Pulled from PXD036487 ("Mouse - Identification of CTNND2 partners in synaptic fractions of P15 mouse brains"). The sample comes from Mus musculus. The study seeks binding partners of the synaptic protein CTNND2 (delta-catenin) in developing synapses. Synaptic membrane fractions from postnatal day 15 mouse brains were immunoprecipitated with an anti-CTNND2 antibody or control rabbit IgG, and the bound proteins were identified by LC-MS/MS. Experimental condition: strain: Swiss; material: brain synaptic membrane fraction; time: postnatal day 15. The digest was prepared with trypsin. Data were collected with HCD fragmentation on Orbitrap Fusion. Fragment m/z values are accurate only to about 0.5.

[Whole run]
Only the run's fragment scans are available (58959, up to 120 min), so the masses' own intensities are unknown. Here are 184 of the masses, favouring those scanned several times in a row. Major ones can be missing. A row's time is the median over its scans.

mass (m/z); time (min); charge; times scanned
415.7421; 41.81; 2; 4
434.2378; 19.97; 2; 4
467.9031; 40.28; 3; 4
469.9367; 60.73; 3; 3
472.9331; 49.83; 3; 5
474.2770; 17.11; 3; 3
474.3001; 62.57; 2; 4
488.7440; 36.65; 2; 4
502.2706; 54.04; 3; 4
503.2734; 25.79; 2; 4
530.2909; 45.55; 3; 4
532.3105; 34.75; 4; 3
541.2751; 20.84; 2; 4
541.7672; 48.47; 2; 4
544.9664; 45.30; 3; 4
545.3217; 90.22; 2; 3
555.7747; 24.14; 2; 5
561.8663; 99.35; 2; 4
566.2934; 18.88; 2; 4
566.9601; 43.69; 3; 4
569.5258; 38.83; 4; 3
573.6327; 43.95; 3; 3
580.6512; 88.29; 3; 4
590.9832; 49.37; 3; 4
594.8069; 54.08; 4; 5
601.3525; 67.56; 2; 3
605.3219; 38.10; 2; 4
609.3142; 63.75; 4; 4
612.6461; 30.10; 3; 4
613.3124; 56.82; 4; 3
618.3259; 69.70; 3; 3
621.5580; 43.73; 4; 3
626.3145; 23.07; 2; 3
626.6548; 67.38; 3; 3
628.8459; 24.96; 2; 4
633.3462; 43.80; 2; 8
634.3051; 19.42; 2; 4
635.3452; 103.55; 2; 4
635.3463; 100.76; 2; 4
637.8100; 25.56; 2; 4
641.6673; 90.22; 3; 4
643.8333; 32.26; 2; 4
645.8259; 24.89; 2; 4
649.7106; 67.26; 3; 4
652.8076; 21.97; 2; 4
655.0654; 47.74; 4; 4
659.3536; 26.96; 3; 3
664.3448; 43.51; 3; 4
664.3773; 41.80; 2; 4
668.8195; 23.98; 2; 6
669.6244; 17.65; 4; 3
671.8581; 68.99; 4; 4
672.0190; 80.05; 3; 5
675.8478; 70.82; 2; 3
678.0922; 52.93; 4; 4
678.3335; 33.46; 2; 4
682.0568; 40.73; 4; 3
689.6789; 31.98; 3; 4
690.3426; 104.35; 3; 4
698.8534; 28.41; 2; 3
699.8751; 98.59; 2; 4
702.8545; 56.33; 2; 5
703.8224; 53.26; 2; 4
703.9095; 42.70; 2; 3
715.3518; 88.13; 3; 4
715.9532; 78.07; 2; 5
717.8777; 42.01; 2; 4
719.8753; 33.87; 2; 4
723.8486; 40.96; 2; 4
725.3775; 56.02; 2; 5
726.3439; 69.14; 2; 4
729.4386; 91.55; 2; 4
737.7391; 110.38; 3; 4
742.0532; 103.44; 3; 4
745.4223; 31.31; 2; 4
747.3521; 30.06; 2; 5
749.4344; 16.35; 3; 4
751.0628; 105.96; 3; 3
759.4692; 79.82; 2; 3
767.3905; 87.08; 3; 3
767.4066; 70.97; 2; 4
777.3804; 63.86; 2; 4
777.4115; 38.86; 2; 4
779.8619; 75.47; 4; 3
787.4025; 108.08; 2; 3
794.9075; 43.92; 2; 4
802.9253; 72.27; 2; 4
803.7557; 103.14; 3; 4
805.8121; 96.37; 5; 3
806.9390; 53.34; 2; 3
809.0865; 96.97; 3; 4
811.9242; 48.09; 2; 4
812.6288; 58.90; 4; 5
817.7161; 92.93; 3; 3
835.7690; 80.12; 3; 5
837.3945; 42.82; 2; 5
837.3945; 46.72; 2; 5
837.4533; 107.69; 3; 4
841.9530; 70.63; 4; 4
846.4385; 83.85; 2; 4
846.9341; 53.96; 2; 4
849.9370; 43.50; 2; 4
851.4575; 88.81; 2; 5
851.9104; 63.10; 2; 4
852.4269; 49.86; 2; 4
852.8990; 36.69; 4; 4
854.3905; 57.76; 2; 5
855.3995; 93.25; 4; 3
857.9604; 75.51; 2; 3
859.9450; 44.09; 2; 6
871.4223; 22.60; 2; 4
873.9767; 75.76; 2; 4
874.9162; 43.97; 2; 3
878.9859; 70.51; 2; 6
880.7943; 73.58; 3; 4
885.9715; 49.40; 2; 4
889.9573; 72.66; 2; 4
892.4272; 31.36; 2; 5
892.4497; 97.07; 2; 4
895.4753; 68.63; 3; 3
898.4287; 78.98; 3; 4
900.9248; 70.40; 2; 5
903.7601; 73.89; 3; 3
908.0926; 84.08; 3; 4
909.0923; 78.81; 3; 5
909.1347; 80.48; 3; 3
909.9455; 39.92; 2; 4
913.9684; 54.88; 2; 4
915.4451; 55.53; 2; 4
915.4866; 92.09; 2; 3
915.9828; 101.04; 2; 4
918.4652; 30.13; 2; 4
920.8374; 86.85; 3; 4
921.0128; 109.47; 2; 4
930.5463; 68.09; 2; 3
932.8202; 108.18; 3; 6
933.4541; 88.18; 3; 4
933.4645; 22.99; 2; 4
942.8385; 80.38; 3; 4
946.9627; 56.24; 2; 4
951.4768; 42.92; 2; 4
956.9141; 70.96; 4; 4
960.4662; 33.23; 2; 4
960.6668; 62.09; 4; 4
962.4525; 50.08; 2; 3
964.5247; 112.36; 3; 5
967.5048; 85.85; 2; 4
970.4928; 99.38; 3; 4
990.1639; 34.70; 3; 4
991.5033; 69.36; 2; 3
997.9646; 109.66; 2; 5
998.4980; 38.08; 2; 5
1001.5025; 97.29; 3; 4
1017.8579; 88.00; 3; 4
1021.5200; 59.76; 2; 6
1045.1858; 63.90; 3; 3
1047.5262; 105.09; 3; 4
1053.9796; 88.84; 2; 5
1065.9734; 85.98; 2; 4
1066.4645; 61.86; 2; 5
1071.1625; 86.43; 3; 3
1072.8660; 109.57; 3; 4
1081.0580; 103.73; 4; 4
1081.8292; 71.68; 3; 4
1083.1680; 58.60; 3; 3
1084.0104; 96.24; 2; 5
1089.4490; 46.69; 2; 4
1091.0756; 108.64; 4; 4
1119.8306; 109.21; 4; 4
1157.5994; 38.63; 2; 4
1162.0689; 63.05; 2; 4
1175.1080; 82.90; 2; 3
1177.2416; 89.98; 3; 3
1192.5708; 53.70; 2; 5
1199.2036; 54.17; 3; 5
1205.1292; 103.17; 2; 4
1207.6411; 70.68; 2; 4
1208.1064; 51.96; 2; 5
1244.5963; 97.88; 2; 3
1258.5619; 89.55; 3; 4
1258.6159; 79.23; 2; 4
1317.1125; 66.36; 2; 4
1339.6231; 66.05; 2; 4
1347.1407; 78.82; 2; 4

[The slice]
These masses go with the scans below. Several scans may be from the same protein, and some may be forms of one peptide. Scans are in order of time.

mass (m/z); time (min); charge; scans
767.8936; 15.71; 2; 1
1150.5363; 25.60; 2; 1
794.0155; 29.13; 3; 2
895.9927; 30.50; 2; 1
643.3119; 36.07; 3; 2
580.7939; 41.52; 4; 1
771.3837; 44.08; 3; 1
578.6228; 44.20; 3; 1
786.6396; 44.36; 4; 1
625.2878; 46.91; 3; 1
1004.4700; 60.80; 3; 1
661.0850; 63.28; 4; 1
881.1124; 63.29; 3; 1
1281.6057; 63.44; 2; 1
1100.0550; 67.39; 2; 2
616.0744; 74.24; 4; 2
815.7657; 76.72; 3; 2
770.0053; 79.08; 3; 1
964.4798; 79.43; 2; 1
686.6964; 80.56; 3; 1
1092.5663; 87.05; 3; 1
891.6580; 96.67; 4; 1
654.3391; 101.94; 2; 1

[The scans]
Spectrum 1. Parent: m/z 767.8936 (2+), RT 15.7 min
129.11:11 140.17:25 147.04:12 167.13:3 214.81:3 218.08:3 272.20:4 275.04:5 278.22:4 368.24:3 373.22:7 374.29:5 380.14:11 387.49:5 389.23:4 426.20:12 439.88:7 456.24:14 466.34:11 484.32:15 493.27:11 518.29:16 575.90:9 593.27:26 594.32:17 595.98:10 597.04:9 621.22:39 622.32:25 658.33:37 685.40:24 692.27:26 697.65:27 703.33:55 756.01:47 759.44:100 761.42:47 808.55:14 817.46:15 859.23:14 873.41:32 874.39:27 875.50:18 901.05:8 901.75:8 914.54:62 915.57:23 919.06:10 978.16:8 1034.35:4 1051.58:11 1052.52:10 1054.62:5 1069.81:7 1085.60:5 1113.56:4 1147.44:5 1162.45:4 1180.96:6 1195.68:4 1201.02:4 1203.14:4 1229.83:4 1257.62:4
Fragment assignments:
147.04  y(1) +K
278.22  y(2) +M
817.46  y(8)
914.54  y(9) +P
1051.58  y(10) +H
484.32  b(5)
621.22  b(6) +H
1113.56  b(11)
129.11  y(1)-H2O
518.29  y(5)-NH3
466.34  b(5)-H2O
456.24  a(5)
593.27  a(6)
1085.60  a(11)
915.57  y(9) iso1
Candidate: TSASHHPGKPLSGMK, almost certain, 99%

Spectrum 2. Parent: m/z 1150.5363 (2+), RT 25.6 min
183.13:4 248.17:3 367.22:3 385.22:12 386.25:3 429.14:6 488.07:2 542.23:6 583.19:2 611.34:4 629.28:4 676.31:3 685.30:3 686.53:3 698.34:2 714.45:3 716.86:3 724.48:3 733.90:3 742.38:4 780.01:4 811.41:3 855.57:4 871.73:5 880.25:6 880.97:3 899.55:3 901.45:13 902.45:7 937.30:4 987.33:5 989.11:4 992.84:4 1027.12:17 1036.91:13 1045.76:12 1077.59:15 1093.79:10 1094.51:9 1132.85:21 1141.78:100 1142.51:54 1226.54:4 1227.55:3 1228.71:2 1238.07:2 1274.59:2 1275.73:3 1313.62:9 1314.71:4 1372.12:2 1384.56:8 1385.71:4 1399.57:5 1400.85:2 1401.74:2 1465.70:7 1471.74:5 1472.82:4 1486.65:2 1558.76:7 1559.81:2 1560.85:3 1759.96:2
Fragment assignments:
248.17  y(2) +TK
385.22  y(3) +H
685.30  y(6) +NSV
901.45  y(8) +SE
1226.54  y(11) +TSH
1313.62  y(12) +S
1384.56  y(13) +A
1471.74  y(14) +S
1558.76  y(15) +S
780.01  y(15)++
1045.76  y(20)++
1093.79  y(21)++ +P
542.23  b(5)
629.28  b(6) +S
742.38  b(7) +L
987.33  b(10) +SSA
1399.57  b(14)
1486.65  b(15) +S
1027.12  b(20)++
1077.59  b(21)++ +T
367.22  y(3)-H2O
611.34  b(6)-H2O
724.48  b(7)-H2O
811.41  b(8)-H2O
183.13  a(2)
714.45  a(7)
1036.91  y(20)-H2O++ or y(20)-NH3++
1141.78  prec-H2O++
1142.51  prec-NH3++
386.25  y(3) iso1
902.45  y(8) iso1
1227.55  y(11) iso1
1314.71  y(12) iso1
1385.71  y(13) iso1
1472.82  y(14) iso1
1559.81  y(15) iso1
Candidate: LPSEDSLSSASTSHSENSVHTK, almost certain, 99%

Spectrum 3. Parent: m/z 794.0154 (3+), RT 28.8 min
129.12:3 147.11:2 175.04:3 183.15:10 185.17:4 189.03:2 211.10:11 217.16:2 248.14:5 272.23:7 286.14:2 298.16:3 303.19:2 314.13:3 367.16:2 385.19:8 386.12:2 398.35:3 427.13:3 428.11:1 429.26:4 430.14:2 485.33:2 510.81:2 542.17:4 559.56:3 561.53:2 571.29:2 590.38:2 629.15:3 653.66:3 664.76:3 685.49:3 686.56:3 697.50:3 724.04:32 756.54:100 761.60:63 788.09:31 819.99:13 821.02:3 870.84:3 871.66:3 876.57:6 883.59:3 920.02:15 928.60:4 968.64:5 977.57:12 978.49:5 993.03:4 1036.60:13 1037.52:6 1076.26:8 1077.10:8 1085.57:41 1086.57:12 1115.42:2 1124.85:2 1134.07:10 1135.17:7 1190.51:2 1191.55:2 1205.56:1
Compared with scan 2, the neutral mass is about 79.97 Da heavier. Recurring here: scan 2's b(5), b(6), y(2), y(3) and y(6). Shifted by that mass, divided by the ion's charge: that scan's y(15)++ to 819.99, y(20)++ to 1085.57, y(21)++ to 1134.07.
Fragment assignments:
147.11  y(1) +K
248.14  y(2) +T
385.19  y(3) +H
571.29  y(5) +SV
685.49  y(6) +N
653.66  y(11)++
697.50  y(12)++ +S
819.99  y(15)++ +SSA
876.57  y(16)++ +L
920.02  y(17)++ +S
977.57  y(18)++ +D
1085.57  y(20)++ +SE
1134.07  y(21)++ +P
756.54  y(21)+++
211.10  b(2) +LP
298.16  b(3) +S
427.13  b(4) +E
542.17  b(5) +D
629.15  b(6) +S
129.12  y(1)-H2O
883.59  y(8)-H3PO4
870.84  y(17)-H3PO4++
928.60  y(18)-H3PO4++
993.03  y(19)-H3PO4++
1036.60  y(20)-H3PO4++
183.15  a(2)
761.60  prec-H3PO4+++
788.09  prec-H2O+++
386.12  y(3) iso1
Candidate: LPSEDSLSSASTSHS[Phospho]ENSVHTK, highly likely, 90%

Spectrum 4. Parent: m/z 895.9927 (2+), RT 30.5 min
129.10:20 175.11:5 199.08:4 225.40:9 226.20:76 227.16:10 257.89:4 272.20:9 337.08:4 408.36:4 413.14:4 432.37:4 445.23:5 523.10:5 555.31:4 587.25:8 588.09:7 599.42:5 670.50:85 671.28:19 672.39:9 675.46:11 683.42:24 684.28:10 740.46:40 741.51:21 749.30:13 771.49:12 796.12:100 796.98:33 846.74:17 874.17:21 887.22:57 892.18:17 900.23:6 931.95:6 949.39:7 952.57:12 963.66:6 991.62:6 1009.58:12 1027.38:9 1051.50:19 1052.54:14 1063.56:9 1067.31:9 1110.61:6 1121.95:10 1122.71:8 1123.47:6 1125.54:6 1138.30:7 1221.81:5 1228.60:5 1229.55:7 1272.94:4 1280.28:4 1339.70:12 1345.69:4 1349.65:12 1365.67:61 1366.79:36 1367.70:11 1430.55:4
Fragment assignments:
175.11  y(1) +R
740.46  y(6)
952.57  y(8) +PD
1009.58  y(9) +G
1110.61  y(10) +T
599.42  y(11)++ +S
1365.67  y(13) +PA
683.42  y(13)++
796.12  y(15)++ +PK
846.74  y(16)++ +T
1051.50  b(11)
413.14  y(3)-H2O
991.62  y(9)-H2O
408.36  b(4)-H2O
887.22  prec-H2O++
741.51  y(6) iso1
1052.54  b(11) iso1
1366.79  y(13) iso1
Candidate: VTPKPASTGPDPLVQQR, almost certain, 99%

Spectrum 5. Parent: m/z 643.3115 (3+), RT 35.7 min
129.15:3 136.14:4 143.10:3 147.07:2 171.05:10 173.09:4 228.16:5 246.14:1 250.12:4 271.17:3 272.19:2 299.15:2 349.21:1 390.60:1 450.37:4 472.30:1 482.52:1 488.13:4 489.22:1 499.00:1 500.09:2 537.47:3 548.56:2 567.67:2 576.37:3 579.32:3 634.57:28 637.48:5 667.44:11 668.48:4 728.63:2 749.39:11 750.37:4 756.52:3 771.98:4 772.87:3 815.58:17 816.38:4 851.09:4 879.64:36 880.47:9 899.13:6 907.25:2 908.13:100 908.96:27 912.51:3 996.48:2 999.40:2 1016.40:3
Fragment assignments:
147.07  y(1) +K
250.12  y(2) +C
349.21  y(3) +V
450.37  y(4) +T
579.32  y(5) +E
749.39  y(7) +GL
912.51  y(8) +Y
771.98  y(14)++
815.58  y(15)++ +S
851.09  y(16)++ +A
879.64  y(17)++ +G
908.13  y(18)++ +G
171.05  b(2) +IG
228.16  b(3) +G
299.15  b(4) +A
1016.40  b(11)
129.15  y(1)-H2O
143.10  a(2)
271.17  a(4)
136.14  immonium Y
750.37  y(7) iso1
Candidate: IGGASSRGENSYGLETVCK, almost certain, 99%

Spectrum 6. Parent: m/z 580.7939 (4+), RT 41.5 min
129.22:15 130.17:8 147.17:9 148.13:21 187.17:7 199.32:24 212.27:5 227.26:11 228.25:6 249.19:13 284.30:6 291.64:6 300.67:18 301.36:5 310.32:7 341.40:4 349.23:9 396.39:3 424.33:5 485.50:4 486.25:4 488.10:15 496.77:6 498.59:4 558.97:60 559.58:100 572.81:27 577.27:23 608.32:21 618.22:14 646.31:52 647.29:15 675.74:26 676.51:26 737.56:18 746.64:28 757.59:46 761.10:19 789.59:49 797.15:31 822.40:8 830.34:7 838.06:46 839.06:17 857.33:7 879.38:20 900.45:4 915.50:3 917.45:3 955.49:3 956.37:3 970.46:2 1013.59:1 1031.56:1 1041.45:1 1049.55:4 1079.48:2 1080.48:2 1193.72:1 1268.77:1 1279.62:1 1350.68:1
Fragment assignments:
147.17  y(1) +K
310.32  y(2) +Y
212.27  y(3)++ +I
1079.48  y(8)
1279.62  y(10) +SL
1350.68  y(11) +A
675.74  y(11)++
761.10  y(13)++ +GL
789.59  y(14)++ +G
838.06  y(15)++ +P
558.97  y(15)+++
917.45  y(17)++ +GT
187.17  b(3)++ +RES
488.10  b(4) +D
646.31  b(6) +GT
857.33  b(9) +PGG
970.46  b(10) +L
1041.45  b(11) +A
879.38  y(16)-H2O++
618.22  a(6)
129.22  a(1) or y(1)-H2O
647.29  b(6) iso1
Candidate: RESDGTPGGLASLENERQIYK, almost certain, 99%

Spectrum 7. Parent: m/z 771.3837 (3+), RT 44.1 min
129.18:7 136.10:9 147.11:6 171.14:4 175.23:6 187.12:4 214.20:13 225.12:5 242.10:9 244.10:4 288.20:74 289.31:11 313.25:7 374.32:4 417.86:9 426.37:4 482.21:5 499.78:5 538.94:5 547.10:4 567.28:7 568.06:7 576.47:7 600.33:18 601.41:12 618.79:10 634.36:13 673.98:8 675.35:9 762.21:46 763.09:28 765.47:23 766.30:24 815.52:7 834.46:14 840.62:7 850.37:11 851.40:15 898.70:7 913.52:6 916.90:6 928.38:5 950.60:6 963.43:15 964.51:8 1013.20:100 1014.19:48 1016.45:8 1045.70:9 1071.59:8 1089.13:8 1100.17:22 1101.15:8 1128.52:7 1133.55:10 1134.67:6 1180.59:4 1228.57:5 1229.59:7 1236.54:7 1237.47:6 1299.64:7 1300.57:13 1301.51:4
Against scan 5, the neutral mass is about 384.22 Da heavier. Shared peaks include that scan's b(2) and b(11). Shifted by that mass, divided by the ion's charge: scan 5's y(2) to 634.36 (y(5) here), y(4) to 834.46 (y(7) here), y(5) to 963.43 (y(8) here), y(7) to 1133.55 (y(10) here), y(17)++ to 1071.59 (y(20)++ here).
Fragment assignments:
175.23  y(1) +R
288.20  y(2) +I
634.36  y(5) +CKD
834.46  y(7) +TV
417.86  y(7)++
963.43  y(8) +E
482.21  y(8)++
538.94  y(9)++ +L
1133.55  y(10) +G
567.28  y(10)++
1071.59  y(20)++
1100.17  y(21)++ +G
171.14  b(2) +IG
815.52  b(9)
1016.45  b(11) +NS
1236.54  b(13) +YG
618.79  b(13)++
675.35  b(14)++ +L
1013.20  b(20)++
765.47  prec-H2O+++
136.10  immonium Y
964.51  y(8) iso1
1134.67  y(10) iso1
1237.47  b(13) iso1
Candidate: IGGASSRGENSYGLETVCKDIR, almost certain, 99%

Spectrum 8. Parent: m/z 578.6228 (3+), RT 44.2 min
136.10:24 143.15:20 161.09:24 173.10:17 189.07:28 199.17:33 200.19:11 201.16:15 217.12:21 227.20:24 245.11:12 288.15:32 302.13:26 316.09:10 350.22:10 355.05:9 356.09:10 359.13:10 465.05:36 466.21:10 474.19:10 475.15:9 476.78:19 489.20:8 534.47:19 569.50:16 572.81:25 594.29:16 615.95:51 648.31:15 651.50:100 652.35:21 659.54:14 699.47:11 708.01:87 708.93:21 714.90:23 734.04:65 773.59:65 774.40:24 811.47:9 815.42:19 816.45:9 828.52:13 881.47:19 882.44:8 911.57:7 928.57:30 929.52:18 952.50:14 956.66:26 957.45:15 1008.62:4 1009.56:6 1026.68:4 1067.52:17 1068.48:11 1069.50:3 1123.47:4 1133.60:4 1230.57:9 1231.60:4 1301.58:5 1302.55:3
Fragment assignments:
594.29  y(4)
881.47  y(7) +SSI
952.50  y(8) +A
476.78  y(8)++
1067.52  y(9) +D
534.47  y(9)++
1230.57  y(10) +Y
615.95  y(10)++
1301.58  y(11) +A
651.50  y(11)++
708.01  y(12)++ +L
773.59  y(13)++ +M
189.07  b(2) +ST
302.13  b(3)-H2O
1009.56  b(10)-H2O
161.09  a(2)
572.81  prec-H2O+++
136.10  immonium Y
882.44  y(7) iso1
1068.48  y(9) iso1
1231.60  y(10) iso1
1302.55  y(11) iso1
Candidate: STMLAYDASSIQYRK, almost certain, 99%

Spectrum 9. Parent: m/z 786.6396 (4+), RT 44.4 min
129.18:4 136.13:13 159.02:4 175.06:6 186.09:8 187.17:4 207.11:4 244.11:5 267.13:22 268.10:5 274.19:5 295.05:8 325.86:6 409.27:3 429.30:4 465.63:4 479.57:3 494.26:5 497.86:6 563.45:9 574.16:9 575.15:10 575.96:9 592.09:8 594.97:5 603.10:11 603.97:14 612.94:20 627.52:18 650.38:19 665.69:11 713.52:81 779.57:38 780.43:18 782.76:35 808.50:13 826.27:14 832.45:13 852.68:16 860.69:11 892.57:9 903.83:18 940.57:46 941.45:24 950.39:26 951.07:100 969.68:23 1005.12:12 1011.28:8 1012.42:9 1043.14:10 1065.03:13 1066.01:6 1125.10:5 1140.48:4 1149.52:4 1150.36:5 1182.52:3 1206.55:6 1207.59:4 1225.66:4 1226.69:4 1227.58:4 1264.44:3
Fragment assignments:
175.06  y(1) +R
650.38  y(5)
325.86  y(5)++
808.50  y(7) +SA
1149.52  y(10) +PED
1206.55  y(11) +G
860.69  y(16)++
574.16  y(16)+++
903.83  y(17)++ +S
603.10  y(17)+++
1005.12  y(27)+++
295.05  b(2) +MY
497.86  b(8)++
563.45  b(9)++ +M
612.94  b(10)++ +V
852.68  b(15)++
969.68  b(17)++ +PH
779.57  b(21)+++
832.45  b(23)+++ +SA
267.13  a(2)
603.97  y(11)++ or b(10)-H2O++
136.13  immonium Y
Candidate: MYPHRPVLMVISHAAPHGPEDSAPQYSR, almost certain, 99%

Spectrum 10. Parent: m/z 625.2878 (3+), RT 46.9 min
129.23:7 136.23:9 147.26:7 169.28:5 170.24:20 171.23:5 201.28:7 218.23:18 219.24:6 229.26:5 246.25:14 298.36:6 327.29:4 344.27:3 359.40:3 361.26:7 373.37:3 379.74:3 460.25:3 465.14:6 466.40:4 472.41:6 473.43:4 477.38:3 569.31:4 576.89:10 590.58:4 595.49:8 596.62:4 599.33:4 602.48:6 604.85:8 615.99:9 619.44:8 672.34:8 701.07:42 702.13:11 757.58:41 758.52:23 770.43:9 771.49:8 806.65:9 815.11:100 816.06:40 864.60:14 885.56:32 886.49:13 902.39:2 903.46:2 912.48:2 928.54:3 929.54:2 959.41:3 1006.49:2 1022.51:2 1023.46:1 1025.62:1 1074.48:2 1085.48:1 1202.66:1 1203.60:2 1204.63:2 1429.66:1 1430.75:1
Fragment assignments:
466.40  y(3) +QYR
595.49  y(4) +E
298.36  y(4)++
379.74  y(5)++ +Y
959.41  y(8) +GGS
1074.48  y(9) +D
615.99  y(10)++ +R
672.34  y(11)++ +L
701.07  y(12)++ +G
757.58  y(13)++ +L
815.11  y(14)++ +D
246.25  b(2) +NM
361.26  b(3) +D
885.56  y(7)-NH3
229.26  b(2)-NH3
344.27  b(3)-NH3
218.23  a(2)
619.44  prec-H2O+++
136.23  immonium Y
596.62  y(4) iso1
886.49  y(7)-NH3 iso1
Candidate: NMDLGLRDGGSYEQYR, almost certain, 99%

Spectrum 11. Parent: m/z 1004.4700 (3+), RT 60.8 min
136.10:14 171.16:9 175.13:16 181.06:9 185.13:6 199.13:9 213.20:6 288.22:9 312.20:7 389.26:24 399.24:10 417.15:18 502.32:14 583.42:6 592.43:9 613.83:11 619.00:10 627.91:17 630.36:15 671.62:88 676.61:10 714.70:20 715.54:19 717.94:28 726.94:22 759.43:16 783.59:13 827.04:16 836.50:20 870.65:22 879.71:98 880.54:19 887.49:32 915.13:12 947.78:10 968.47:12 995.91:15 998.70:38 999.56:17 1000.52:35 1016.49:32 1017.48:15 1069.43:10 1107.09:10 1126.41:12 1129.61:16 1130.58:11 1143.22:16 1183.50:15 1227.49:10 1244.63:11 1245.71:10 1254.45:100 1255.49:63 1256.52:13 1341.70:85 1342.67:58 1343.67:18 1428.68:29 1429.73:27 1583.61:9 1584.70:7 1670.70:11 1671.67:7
Fragment assignments:
175.13  y(1) +R
288.22  y(2) +I
389.26  y(3) +T
502.32  y(4) +L
630.36  y(5) +Q
759.43  y(6) +E
887.49  y(7) +Q
1016.49  y(8) +E
1129.61  y(9) +L
1244.63  y(10) +D
1341.70  y(11) +P
671.62  y(11)++
1428.68  y(12) +S
879.71  y(15)++ +PTM
915.13  y(16)++ +A
968.47  b(8)
1069.43  b(9) +T
1126.41  b(10) +G
1183.50  b(11) +G
592.43  b(11)++
1254.45  b(12) +A
627.91  b(12)++
676.61  b(13)++ +P
726.94  b(14)++ +T
1583.61  b(15) +M
1670.70  b(16) +S
583.42  b(11)-H2O++
717.94  b(14)-H2O++
827.04  b(16)-H2O++
136.10  immonium Y
1017.48  y(8) iso1
1130.58  y(9) iso1
1245.71  y(10) iso1
1342.67  y(11) iso1
1429.73  y(12) iso1
1584.70  b(15) iso1
1671.67  b(16) iso1
Candidate: YSEDSRETTGGAPTMSPDLEQEQLTIR, almost certain, 99%

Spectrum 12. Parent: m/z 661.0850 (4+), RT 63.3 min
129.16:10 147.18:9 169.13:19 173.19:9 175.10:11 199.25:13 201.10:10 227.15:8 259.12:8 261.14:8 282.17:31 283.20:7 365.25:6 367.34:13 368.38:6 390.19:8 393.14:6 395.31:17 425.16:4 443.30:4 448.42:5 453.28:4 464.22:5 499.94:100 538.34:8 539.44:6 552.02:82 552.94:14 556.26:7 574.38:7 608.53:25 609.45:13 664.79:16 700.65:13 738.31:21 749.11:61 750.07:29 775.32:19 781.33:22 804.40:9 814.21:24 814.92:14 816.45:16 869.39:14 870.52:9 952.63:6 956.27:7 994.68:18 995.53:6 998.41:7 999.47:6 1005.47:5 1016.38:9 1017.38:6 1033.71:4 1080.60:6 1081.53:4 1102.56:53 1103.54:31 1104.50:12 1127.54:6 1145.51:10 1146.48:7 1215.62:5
Fragment assignments:
147.18  y(1) +K
175.10  y(3)++ +MA
464.22  y(4) +D
1005.47  y(9)
1102.56  y(10) +P
552.02  y(10)++
1215.62  y(11) +L
608.53  y(11)++
664.79  y(12)++ +L
700.65  y(13)++ +A
749.11  y(14)++ +P
499.94  y(14)+++
201.10  b(2) +EA
443.30  b(4) +NK
556.26  b(5) +L
1016.38  b(9)
1145.51  b(10) +E
129.16  y(1)-H2O
574.38  y(5)-H2O
804.40  y(15)-H2O++
425.16  b(4)-H2O
538.34  b(5)-H2O
738.31  b(7)-H2O
998.41  b(9)-H2O
1127.54  b(10)-H2O
1080.60  b(20)-H2O++
173.19  a(2)
1017.38  b(9) iso1
1103.54  y(10) iso1
1146.48  b(10) iso1
Candidate: EANKLAEMEEPALLPGENIKDMAK, almost certain, 99%

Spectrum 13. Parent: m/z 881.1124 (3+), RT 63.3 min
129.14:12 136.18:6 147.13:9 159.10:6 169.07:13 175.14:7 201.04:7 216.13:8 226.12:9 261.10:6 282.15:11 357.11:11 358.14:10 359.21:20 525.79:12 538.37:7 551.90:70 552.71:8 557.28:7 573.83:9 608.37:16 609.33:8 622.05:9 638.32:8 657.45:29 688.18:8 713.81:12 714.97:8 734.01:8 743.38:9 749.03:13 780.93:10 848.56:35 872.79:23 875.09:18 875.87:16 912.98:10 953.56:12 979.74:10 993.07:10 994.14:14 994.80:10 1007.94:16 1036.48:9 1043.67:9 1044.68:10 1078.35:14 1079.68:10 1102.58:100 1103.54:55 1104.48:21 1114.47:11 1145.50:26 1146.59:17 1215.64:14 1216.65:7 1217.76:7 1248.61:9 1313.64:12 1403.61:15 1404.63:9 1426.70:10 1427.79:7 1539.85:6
Same neutral mass as scan 12, at another charge and at about the same time. Recurring here: scan 12's b(10), y(1), y(3)++, y(10), y(10)++, y(11), y(11)++ and y(14)++.
Fragment assignments:
147.13  y(1) +K
175.14  y(3)++ +MA
1102.58  y(10)
551.90  y(10)++
1215.64  y(11) +L
608.37  y(11)++
749.03  y(14)++ +PAL
1007.94  y(18)++
1043.67  y(19)++ +A
734.01  y(20)+++ +L
1145.50  b(10)
622.05  b(11)++ +P
1313.64  b(12) +A
657.45  b(12)++
1426.70  b(13) +L
713.81  b(13)++
1539.85  b(14) +L
129.14  y(1)-H2O
538.37  b(5)-H2O
875.09  prec-H2O+++
1103.54  y(10) iso1
1146.59  b(10) iso1
1216.65  y(11) iso1
1427.79  b(13) iso1
Candidate: EANKLAEMEEPALLPGENIKDMAK, highly likely, 90%

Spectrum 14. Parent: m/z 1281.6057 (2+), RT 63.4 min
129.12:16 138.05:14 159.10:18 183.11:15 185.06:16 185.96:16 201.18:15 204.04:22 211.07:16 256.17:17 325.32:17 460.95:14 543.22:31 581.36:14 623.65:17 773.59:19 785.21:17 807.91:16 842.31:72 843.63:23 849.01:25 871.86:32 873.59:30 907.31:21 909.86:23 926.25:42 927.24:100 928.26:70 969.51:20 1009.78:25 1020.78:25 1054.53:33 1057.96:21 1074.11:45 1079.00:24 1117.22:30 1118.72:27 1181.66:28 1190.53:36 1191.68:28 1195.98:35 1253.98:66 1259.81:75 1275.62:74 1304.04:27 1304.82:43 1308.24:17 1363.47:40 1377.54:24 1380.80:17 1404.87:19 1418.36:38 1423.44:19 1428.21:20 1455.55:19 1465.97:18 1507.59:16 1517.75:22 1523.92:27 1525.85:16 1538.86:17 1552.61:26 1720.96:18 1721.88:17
Fragment assignments:
543.22  y(5)
842.31  y(8) +PTT
1054.53  y(10) +PD
Candidate: SMTSSFLSSSEIHNPDPTTPLGEK, highly likely, 90%

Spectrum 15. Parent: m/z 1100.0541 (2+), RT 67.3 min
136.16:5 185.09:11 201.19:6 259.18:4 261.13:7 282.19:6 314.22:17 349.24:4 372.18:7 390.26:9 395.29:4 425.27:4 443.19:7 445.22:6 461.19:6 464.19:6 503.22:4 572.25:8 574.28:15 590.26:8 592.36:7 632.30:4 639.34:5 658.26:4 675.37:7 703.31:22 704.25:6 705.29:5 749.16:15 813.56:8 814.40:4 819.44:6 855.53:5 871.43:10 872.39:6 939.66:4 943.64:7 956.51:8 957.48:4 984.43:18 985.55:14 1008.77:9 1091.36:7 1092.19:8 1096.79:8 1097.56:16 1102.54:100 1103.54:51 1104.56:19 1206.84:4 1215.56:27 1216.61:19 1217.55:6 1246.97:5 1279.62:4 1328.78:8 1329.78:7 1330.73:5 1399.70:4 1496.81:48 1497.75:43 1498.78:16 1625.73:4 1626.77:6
Against scan 12, this peptide measures about 442.22 Da lighter. Shared peaks include that scan's y(4), y(10), y(11) and y(14)++. Moved by the same mass: that scan's b(9) to 574.28 (b(5) here), b(10) to 703.31 (b(6) here).
Fragment assignments:
349.24  y(3) +MAK
464.19  y(4) +D
592.36  y(5) +K
819.44  y(7) +NI
1102.54  y(10) +PGE
1215.56  y(11) +L
1328.78  y(12) +L
1399.70  y(13) +A
1496.81  y(14) +P
749.16  y(14)++
1625.73  y(15) +E
813.56  y(15)++
943.64  y(17)++ +ME
185.09  b(2) +LA
314.22  b(3) +E
445.22  b(4) +M
574.28  b(5) +E
703.31  b(6) +E
871.43  b(8) +PA
984.43  b(9) +L
1097.56  b(10) +L
201.19  y(2)-NH3
675.37  a(6)
956.51  a(9)
704.25  b(6) iso1
872.39  b(8) iso1
985.55  b(9) iso1
1103.54  y(10) iso1
1216.61  y(11) iso1
1329.78  y(12) iso1
1497.75  y(14) iso1
Candidate: LAEMEEPALLPGENIKDMAK, almost certain, 99%

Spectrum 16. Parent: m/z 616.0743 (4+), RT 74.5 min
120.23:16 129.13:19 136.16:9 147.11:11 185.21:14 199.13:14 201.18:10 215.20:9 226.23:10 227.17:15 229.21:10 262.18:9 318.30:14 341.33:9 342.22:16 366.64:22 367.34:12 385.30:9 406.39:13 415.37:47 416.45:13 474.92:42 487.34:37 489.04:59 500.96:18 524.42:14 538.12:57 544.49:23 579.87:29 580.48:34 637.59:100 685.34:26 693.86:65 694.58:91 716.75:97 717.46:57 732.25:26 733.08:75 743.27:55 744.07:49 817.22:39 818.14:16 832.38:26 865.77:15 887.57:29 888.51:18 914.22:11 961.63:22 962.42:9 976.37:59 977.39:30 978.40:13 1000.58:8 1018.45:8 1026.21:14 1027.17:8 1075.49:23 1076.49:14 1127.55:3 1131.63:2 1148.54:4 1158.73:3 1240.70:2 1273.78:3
Fragment assignments:
147.11  y(1) +K
887.57  y(8)
1000.58  y(9) +L
500.96  y(9)++
544.49  y(10)++ +S
1158.73  y(11) +A
579.87  y(11)++
1273.78  y(12) +D
637.59  y(12)++
693.86  y(13)++ +L
817.22  y(15)++ +FV
914.22  y(17)++ +PP
318.30  b(5)++
732.25  b(6) +P
415.37  b(7)++ +P
976.37  b(8) +F
489.04  b(8)++
1075.49  b(9) +V
538.12  b(9)++
129.13  y(1)-H2O
366.64  b(6)++ or y(6)++
743.27  y(14)++ or y(20)+++
865.77  y(16)++ or b(16)++
120.23  immonium F
888.51  y(8) iso1
977.39  b(8) iso1
1076.49  b(9) iso1
Candidate: SM[Oxidation]ERDPPFVLDASLGVISRVEK, almost certain, 99%

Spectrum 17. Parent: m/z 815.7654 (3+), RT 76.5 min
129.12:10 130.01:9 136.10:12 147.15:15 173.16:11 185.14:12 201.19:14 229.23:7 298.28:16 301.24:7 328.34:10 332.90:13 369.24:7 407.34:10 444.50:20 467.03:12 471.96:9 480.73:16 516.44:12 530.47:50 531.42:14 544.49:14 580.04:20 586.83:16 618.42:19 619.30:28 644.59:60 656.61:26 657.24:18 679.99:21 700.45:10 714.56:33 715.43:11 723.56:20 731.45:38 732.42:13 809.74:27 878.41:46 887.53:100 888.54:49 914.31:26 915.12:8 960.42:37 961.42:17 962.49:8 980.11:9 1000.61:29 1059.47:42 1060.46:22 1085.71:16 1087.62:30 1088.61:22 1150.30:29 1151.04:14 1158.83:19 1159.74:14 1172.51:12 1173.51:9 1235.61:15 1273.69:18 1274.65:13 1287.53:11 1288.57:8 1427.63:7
Compared with scan 16, the neutral mass is about 15.99 Da lighter. The peaks in common include that scan's y(1), y(8), y(9), y(10)++, y(11), y(11)++ and y(12). Shifted by that mass, divided by the ion's charge: that scan's b(7)++ to 407.34, b(8) to 960.42, b(8)++ to 480.73, b(9) to 1059.47, b(9)++ to 530.47.
Fragment assignments:
147.15  y(1) +K
618.42  y(5)
731.45  y(6) +I
887.53  y(8) +GV
444.50  y(8)++
1000.61  y(9) +L
1087.62  y(10) +S
544.49  y(10)++
1158.83  y(11) +A
580.04  y(11)++
1273.69  y(12) +D
619.30  b(5)
407.34  b(7)++ +PP
960.42  b(8) +F
480.73  b(8)++
1059.47  b(9) +V
530.47  b(9)++
1172.51  b(10) +L
586.83  b(10)++
1287.53  b(11) +D
644.59  b(11)++
679.99  b(12)++ +A
723.56  b(13)++ +S
1085.71  b(20)++
1150.30  b(21)++ +E
129.12  y(1)-H2O
1427.63  b(13)-H2O
714.56  b(13)-H2O++
914.31  y(17)++ or b(17)++
809.74  prec-H2O+++
732.42  y(6) iso1
888.54  y(8) iso1
961.42  b(8) iso1
1060.46  b(9) iso1
1088.61  y(10) iso1
1159.74  y(11) iso1
1173.51  b(10) iso1
1274.65  y(12) iso1
1288.57  b(11) iso1
Candidate: SMERDPPFVLDASLGVISRVEK, almost certain, 99%

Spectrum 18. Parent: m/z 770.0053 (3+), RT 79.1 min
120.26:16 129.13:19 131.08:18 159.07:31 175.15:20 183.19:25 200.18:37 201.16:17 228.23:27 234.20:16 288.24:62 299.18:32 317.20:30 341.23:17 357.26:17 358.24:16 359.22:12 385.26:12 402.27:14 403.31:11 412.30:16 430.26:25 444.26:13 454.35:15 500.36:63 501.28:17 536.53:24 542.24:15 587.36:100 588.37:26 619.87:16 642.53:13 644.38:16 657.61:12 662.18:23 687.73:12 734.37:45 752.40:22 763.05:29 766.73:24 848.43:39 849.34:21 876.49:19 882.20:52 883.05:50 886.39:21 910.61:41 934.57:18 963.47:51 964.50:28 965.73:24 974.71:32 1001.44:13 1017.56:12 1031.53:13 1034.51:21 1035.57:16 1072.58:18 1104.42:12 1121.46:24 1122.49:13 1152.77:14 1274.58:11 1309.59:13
Fragment assignments:
175.15  y(1) +R
288.24  y(2) +L
500.36  y(4) +PD
587.36  y(5) +S
734.37  y(6) +F
848.43  y(7) +N
963.47  y(8) +D
1034.51  y(9) +A
1121.46  y(10) +S
1309.59  y(12) +ST
159.07  b(2) +SA
317.20  b(4) +SA
430.26  b(5) +I
886.39  b(9)
1274.58  b(13)
385.26  y(3)-H2O
299.18  b(4)-H2O
412.30  b(5)-H2O
131.08  a(2)
402.27  a(5)
501.28  y(4) iso1
588.37  y(5) iso1
849.34  y(7) iso1
964.50  y(8) iso1
1035.57  y(9) iso1
1122.49  y(10) iso1
Candidate: SASAISS[Phospho]DSISTSADNFSPDLR, about even, 50%; alternatively SASAISSDS[Phospho]ISTSADNFSPDLR, less likely, 35%; alternatively SASAISSDSIS[Phospho]TSADNFSPDLR, less likely, 5%

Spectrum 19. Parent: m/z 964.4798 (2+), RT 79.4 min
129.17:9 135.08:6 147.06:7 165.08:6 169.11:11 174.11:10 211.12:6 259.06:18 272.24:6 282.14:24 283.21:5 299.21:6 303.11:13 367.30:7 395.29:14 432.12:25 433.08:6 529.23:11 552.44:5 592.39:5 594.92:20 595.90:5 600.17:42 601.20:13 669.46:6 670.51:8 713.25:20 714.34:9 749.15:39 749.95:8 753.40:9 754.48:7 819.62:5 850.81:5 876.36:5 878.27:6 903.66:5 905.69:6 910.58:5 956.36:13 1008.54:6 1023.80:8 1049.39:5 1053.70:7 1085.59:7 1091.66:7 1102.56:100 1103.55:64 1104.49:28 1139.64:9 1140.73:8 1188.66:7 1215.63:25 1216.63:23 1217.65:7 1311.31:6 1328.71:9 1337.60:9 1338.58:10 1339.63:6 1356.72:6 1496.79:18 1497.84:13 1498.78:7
Relative to scan 15, this peptide measures about 271.15 Da lighter. Shared peaks include that scan's y(5), y(7), y(10), y(11), y(12), y(14) and y(14)++. Moved by the same mass: scan 15's b(4) to 174.11 (b(1) here), b(5) to 303.11 (b(2) here), b(6) to 432.12 (b(3) here), b(8) to 600.17 (b(5) here), b(9) to 713.25 (b(6) here).
Fragment assignments:
147.06  y(1) +K
592.39  y(5)
819.62  y(7) +NI
1102.56  y(10) +PGE
1215.63  y(11) +L
1328.71  y(12) +L
1496.79  y(14) +PA
749.15  y(14)++
174.11  b(1) +[Acetyl]-M
303.11  b(2) +E
432.12  b(3) +E
529.23  b(4) +P
600.17  b(5) +A
713.25  b(6) +L
129.17  y(1)-H2O
1085.59  y(10)-NH3
433.08  b(3) iso1
601.20  b(5) iso1
714.34  b(6) iso1
1103.55  y(10) iso1
1216.63  y(11) iso1
1497.84  y(14) iso1
Candidate: [Acetyl]-MEEPALLPGENIKDMAK, almost certain, 99%

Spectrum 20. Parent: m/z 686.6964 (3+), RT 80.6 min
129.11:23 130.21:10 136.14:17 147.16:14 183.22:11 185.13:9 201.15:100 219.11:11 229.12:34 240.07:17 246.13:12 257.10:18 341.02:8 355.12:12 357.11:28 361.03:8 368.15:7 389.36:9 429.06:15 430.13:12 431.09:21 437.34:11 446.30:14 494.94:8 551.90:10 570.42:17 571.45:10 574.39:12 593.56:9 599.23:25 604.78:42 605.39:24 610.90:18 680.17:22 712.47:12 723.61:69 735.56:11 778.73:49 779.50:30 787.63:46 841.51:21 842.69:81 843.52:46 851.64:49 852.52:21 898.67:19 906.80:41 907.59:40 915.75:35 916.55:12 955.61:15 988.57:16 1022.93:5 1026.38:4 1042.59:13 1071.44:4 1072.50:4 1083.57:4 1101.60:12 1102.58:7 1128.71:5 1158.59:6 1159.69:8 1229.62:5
Fragment assignments:
147.16  y(1) +K
389.36  y(3) +LE
446.30  y(4) +G
574.39  y(5) +K
437.34  y(8)++ +SVL
988.57  y(9) +D
494.94  y(9)++
1101.60  y(10) +L
368.15  y(10)+++
1229.62  y(11) +Q
680.17  y(12)++ +E
723.61  y(13)++ +S
787.63  y(14)++ +Q
851.64  y(15)++ +Q
915.75  y(16)++ +Q
610.90  y(16)+++
229.12  b(2) +DL
357.11  b(3) +Q
593.56  b(10)++
129.11  y(1)-H2O
1083.57  y(10)-H2O
842.69  y(15)-H2O++
201.15  a(2)
1102.58  y(10) iso1
Candidate: DLQQQSEQLDSVLKGLEK, almost certain, 99%

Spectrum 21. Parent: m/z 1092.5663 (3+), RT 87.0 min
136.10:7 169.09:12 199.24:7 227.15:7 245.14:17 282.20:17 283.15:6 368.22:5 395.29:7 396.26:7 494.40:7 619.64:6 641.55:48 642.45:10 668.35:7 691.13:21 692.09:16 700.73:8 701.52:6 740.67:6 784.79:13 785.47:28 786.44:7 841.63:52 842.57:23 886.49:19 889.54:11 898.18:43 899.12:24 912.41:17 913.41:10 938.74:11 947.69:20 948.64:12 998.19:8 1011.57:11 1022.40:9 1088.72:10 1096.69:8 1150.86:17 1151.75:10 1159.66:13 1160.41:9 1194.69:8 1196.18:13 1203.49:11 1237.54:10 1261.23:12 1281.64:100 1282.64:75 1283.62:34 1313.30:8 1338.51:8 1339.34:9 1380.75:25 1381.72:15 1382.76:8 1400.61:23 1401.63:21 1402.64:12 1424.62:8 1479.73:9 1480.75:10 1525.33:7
Fragment assignments:
395.29  y(6)++
886.49  y(7) +P
1281.64  y(11)
641.55  y(11)++
1380.75  y(12) +V
691.13  y(12)++
1479.73  y(13) +V
1237.54  b(10)
1400.61  b(11) +Y
700.73  b(11)++
784.79  b(13)++ +PA
841.63  b(14)++ +L
898.18  b(15)++ +L
947.69  b(16)++ +V
1194.69  b(21)++
1480.75  b(12)-NH3
938.74  b(16)-H2O++
136.10  immonium Y
1282.64  y(11) iso1
1381.72  y(12) iso1
1401.63  b(11) iso1
Candidate: INERYELCDTYPALLVVPANIPDEELKR via the M+2 peak, highly likely, 85%; alternatively other, less likely, 15%

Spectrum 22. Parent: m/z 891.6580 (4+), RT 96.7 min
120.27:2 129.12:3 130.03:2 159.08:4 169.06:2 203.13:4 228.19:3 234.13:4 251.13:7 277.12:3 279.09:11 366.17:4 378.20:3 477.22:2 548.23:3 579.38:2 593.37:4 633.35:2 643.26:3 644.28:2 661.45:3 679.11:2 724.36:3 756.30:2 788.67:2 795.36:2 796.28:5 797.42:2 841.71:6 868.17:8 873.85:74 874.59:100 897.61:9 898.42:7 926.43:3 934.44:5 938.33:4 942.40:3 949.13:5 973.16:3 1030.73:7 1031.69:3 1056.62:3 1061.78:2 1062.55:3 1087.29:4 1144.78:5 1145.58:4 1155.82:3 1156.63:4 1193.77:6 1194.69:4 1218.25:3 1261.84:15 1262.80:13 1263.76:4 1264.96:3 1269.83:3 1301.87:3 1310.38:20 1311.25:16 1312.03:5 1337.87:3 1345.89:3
Fragment assignments: no assignments
Candidate: no reliable match

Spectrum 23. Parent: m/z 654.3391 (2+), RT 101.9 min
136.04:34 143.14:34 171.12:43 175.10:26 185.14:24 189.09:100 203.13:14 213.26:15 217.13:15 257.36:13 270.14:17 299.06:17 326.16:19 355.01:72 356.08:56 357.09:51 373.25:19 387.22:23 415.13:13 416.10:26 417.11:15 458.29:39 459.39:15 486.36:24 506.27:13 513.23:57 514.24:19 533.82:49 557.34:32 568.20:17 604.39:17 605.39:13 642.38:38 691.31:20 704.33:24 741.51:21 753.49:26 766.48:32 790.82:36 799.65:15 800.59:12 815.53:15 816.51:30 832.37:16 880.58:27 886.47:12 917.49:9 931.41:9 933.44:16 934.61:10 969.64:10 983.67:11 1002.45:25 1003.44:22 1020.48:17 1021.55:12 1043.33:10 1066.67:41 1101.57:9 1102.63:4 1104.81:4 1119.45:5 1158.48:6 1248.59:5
Fragment assignments:
189.09  y(2) +LG
604.39  y(6)
171.12  b(2) +AV
270.14  b(3) +V
373.25  b(4) +C
486.36  b(5) +L
557.34  b(6) +A
704.33  b(7) +F
933.44  b(9) +ND
1020.48  b(10) +S
917.49  y(9)-H2O
1002.45  b(10)-H2O
1101.57  b(11)-H2O
143.14  a(2)
458.29  a(5)
934.61  b(9) iso1
1021.55  b(10) iso1
Candidate: AVVCLAFNDSVLG, almost certain, 99%

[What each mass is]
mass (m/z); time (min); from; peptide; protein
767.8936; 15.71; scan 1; TSASHHPGKPLSGMK; Coq3
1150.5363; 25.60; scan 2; LPSEDSLSSASTSHSENSVHTK; Mtmr2
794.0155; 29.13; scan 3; LPSEDSLSSASTSHS[Phospho]ENSVHTK; Mtmr2
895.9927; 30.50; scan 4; VTPKPASTGPDPLVQQR; Cdk5r2
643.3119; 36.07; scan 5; IGGASSRGENSYGLETVCK; Mtmr2
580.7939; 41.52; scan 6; RESDGTPGGLASLENERQIYK; Sorbs1
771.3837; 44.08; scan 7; IGGASSRGENSYGLETVCKDIR; Mtmr2
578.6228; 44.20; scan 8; STMLAYDASSIQYRK; Gabrb2
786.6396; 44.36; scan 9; MYPHRPVLMVISHAAPHGPEDSAPQYSR; Sulf2
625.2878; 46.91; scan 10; NMDLGLRDGGSYEQYR; Sulf2
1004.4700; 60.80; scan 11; YSEDSRETTGGAPTMSPDLEQEQLTIR; Rtn3
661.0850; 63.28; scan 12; EANKLAEMEEPALLPGENIKDMAK; Mtmr2
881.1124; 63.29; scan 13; EANKLAEMEEPALLPGENIKDMAK; Mtmr2
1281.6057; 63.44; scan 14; SMTSSFLSSSEIHNPDPTTPLGEK; Rtn3
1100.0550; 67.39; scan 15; LAEMEEPALLPGENIKDMAK; Mtmr2
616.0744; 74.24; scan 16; SM[Oxidation]ERDPPFVLDASLGVISRVEK; Mtmr2
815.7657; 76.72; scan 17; SMERDPPFVLDASLGVISRVEK; Mtmr2
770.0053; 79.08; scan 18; SASAISS[Phospho]DSISTSADNFSPDLR (site uncertain); Mtmr2
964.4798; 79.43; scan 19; [Acetyl]-MEEPALLPGENIKDMAK; Mtmr2
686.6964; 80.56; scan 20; DLQQQSEQLDSVLKGLEK; Snap47
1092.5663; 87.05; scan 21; INERYELCDTYPALLVVPANIPDEELKR via the M+2 peak; Mtmr2
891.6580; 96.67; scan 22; unknown; -
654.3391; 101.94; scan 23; AVVCLAFNDSVLG; Mlst8

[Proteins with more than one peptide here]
- Scans 2, 3, 5, 7, 12, 13, 15, 16, 17, 18, 19 and 21: 9 peptides of Phosphatidylinositol-3,5-bisphosphate 3-phosphatase MTMR2 (Mtmr2, Q9Z2D1). These scans cover residues 19-62, 66-89, 116-159 and 230-257 of its 643 residues.
- Scans 9 and 10: 2 peptides of Extracellular sulfatase Sulf-2 (Sulf2, Q8CFG0). These scans cover residues 210-237 and 833-848 of its 875 residues.
- Scans 11 and 14: 2 peptides of Reticulon-3 (Rtn3, Q9ES97). These scans cover residues 82-105 and 658-684 of its 964 residues.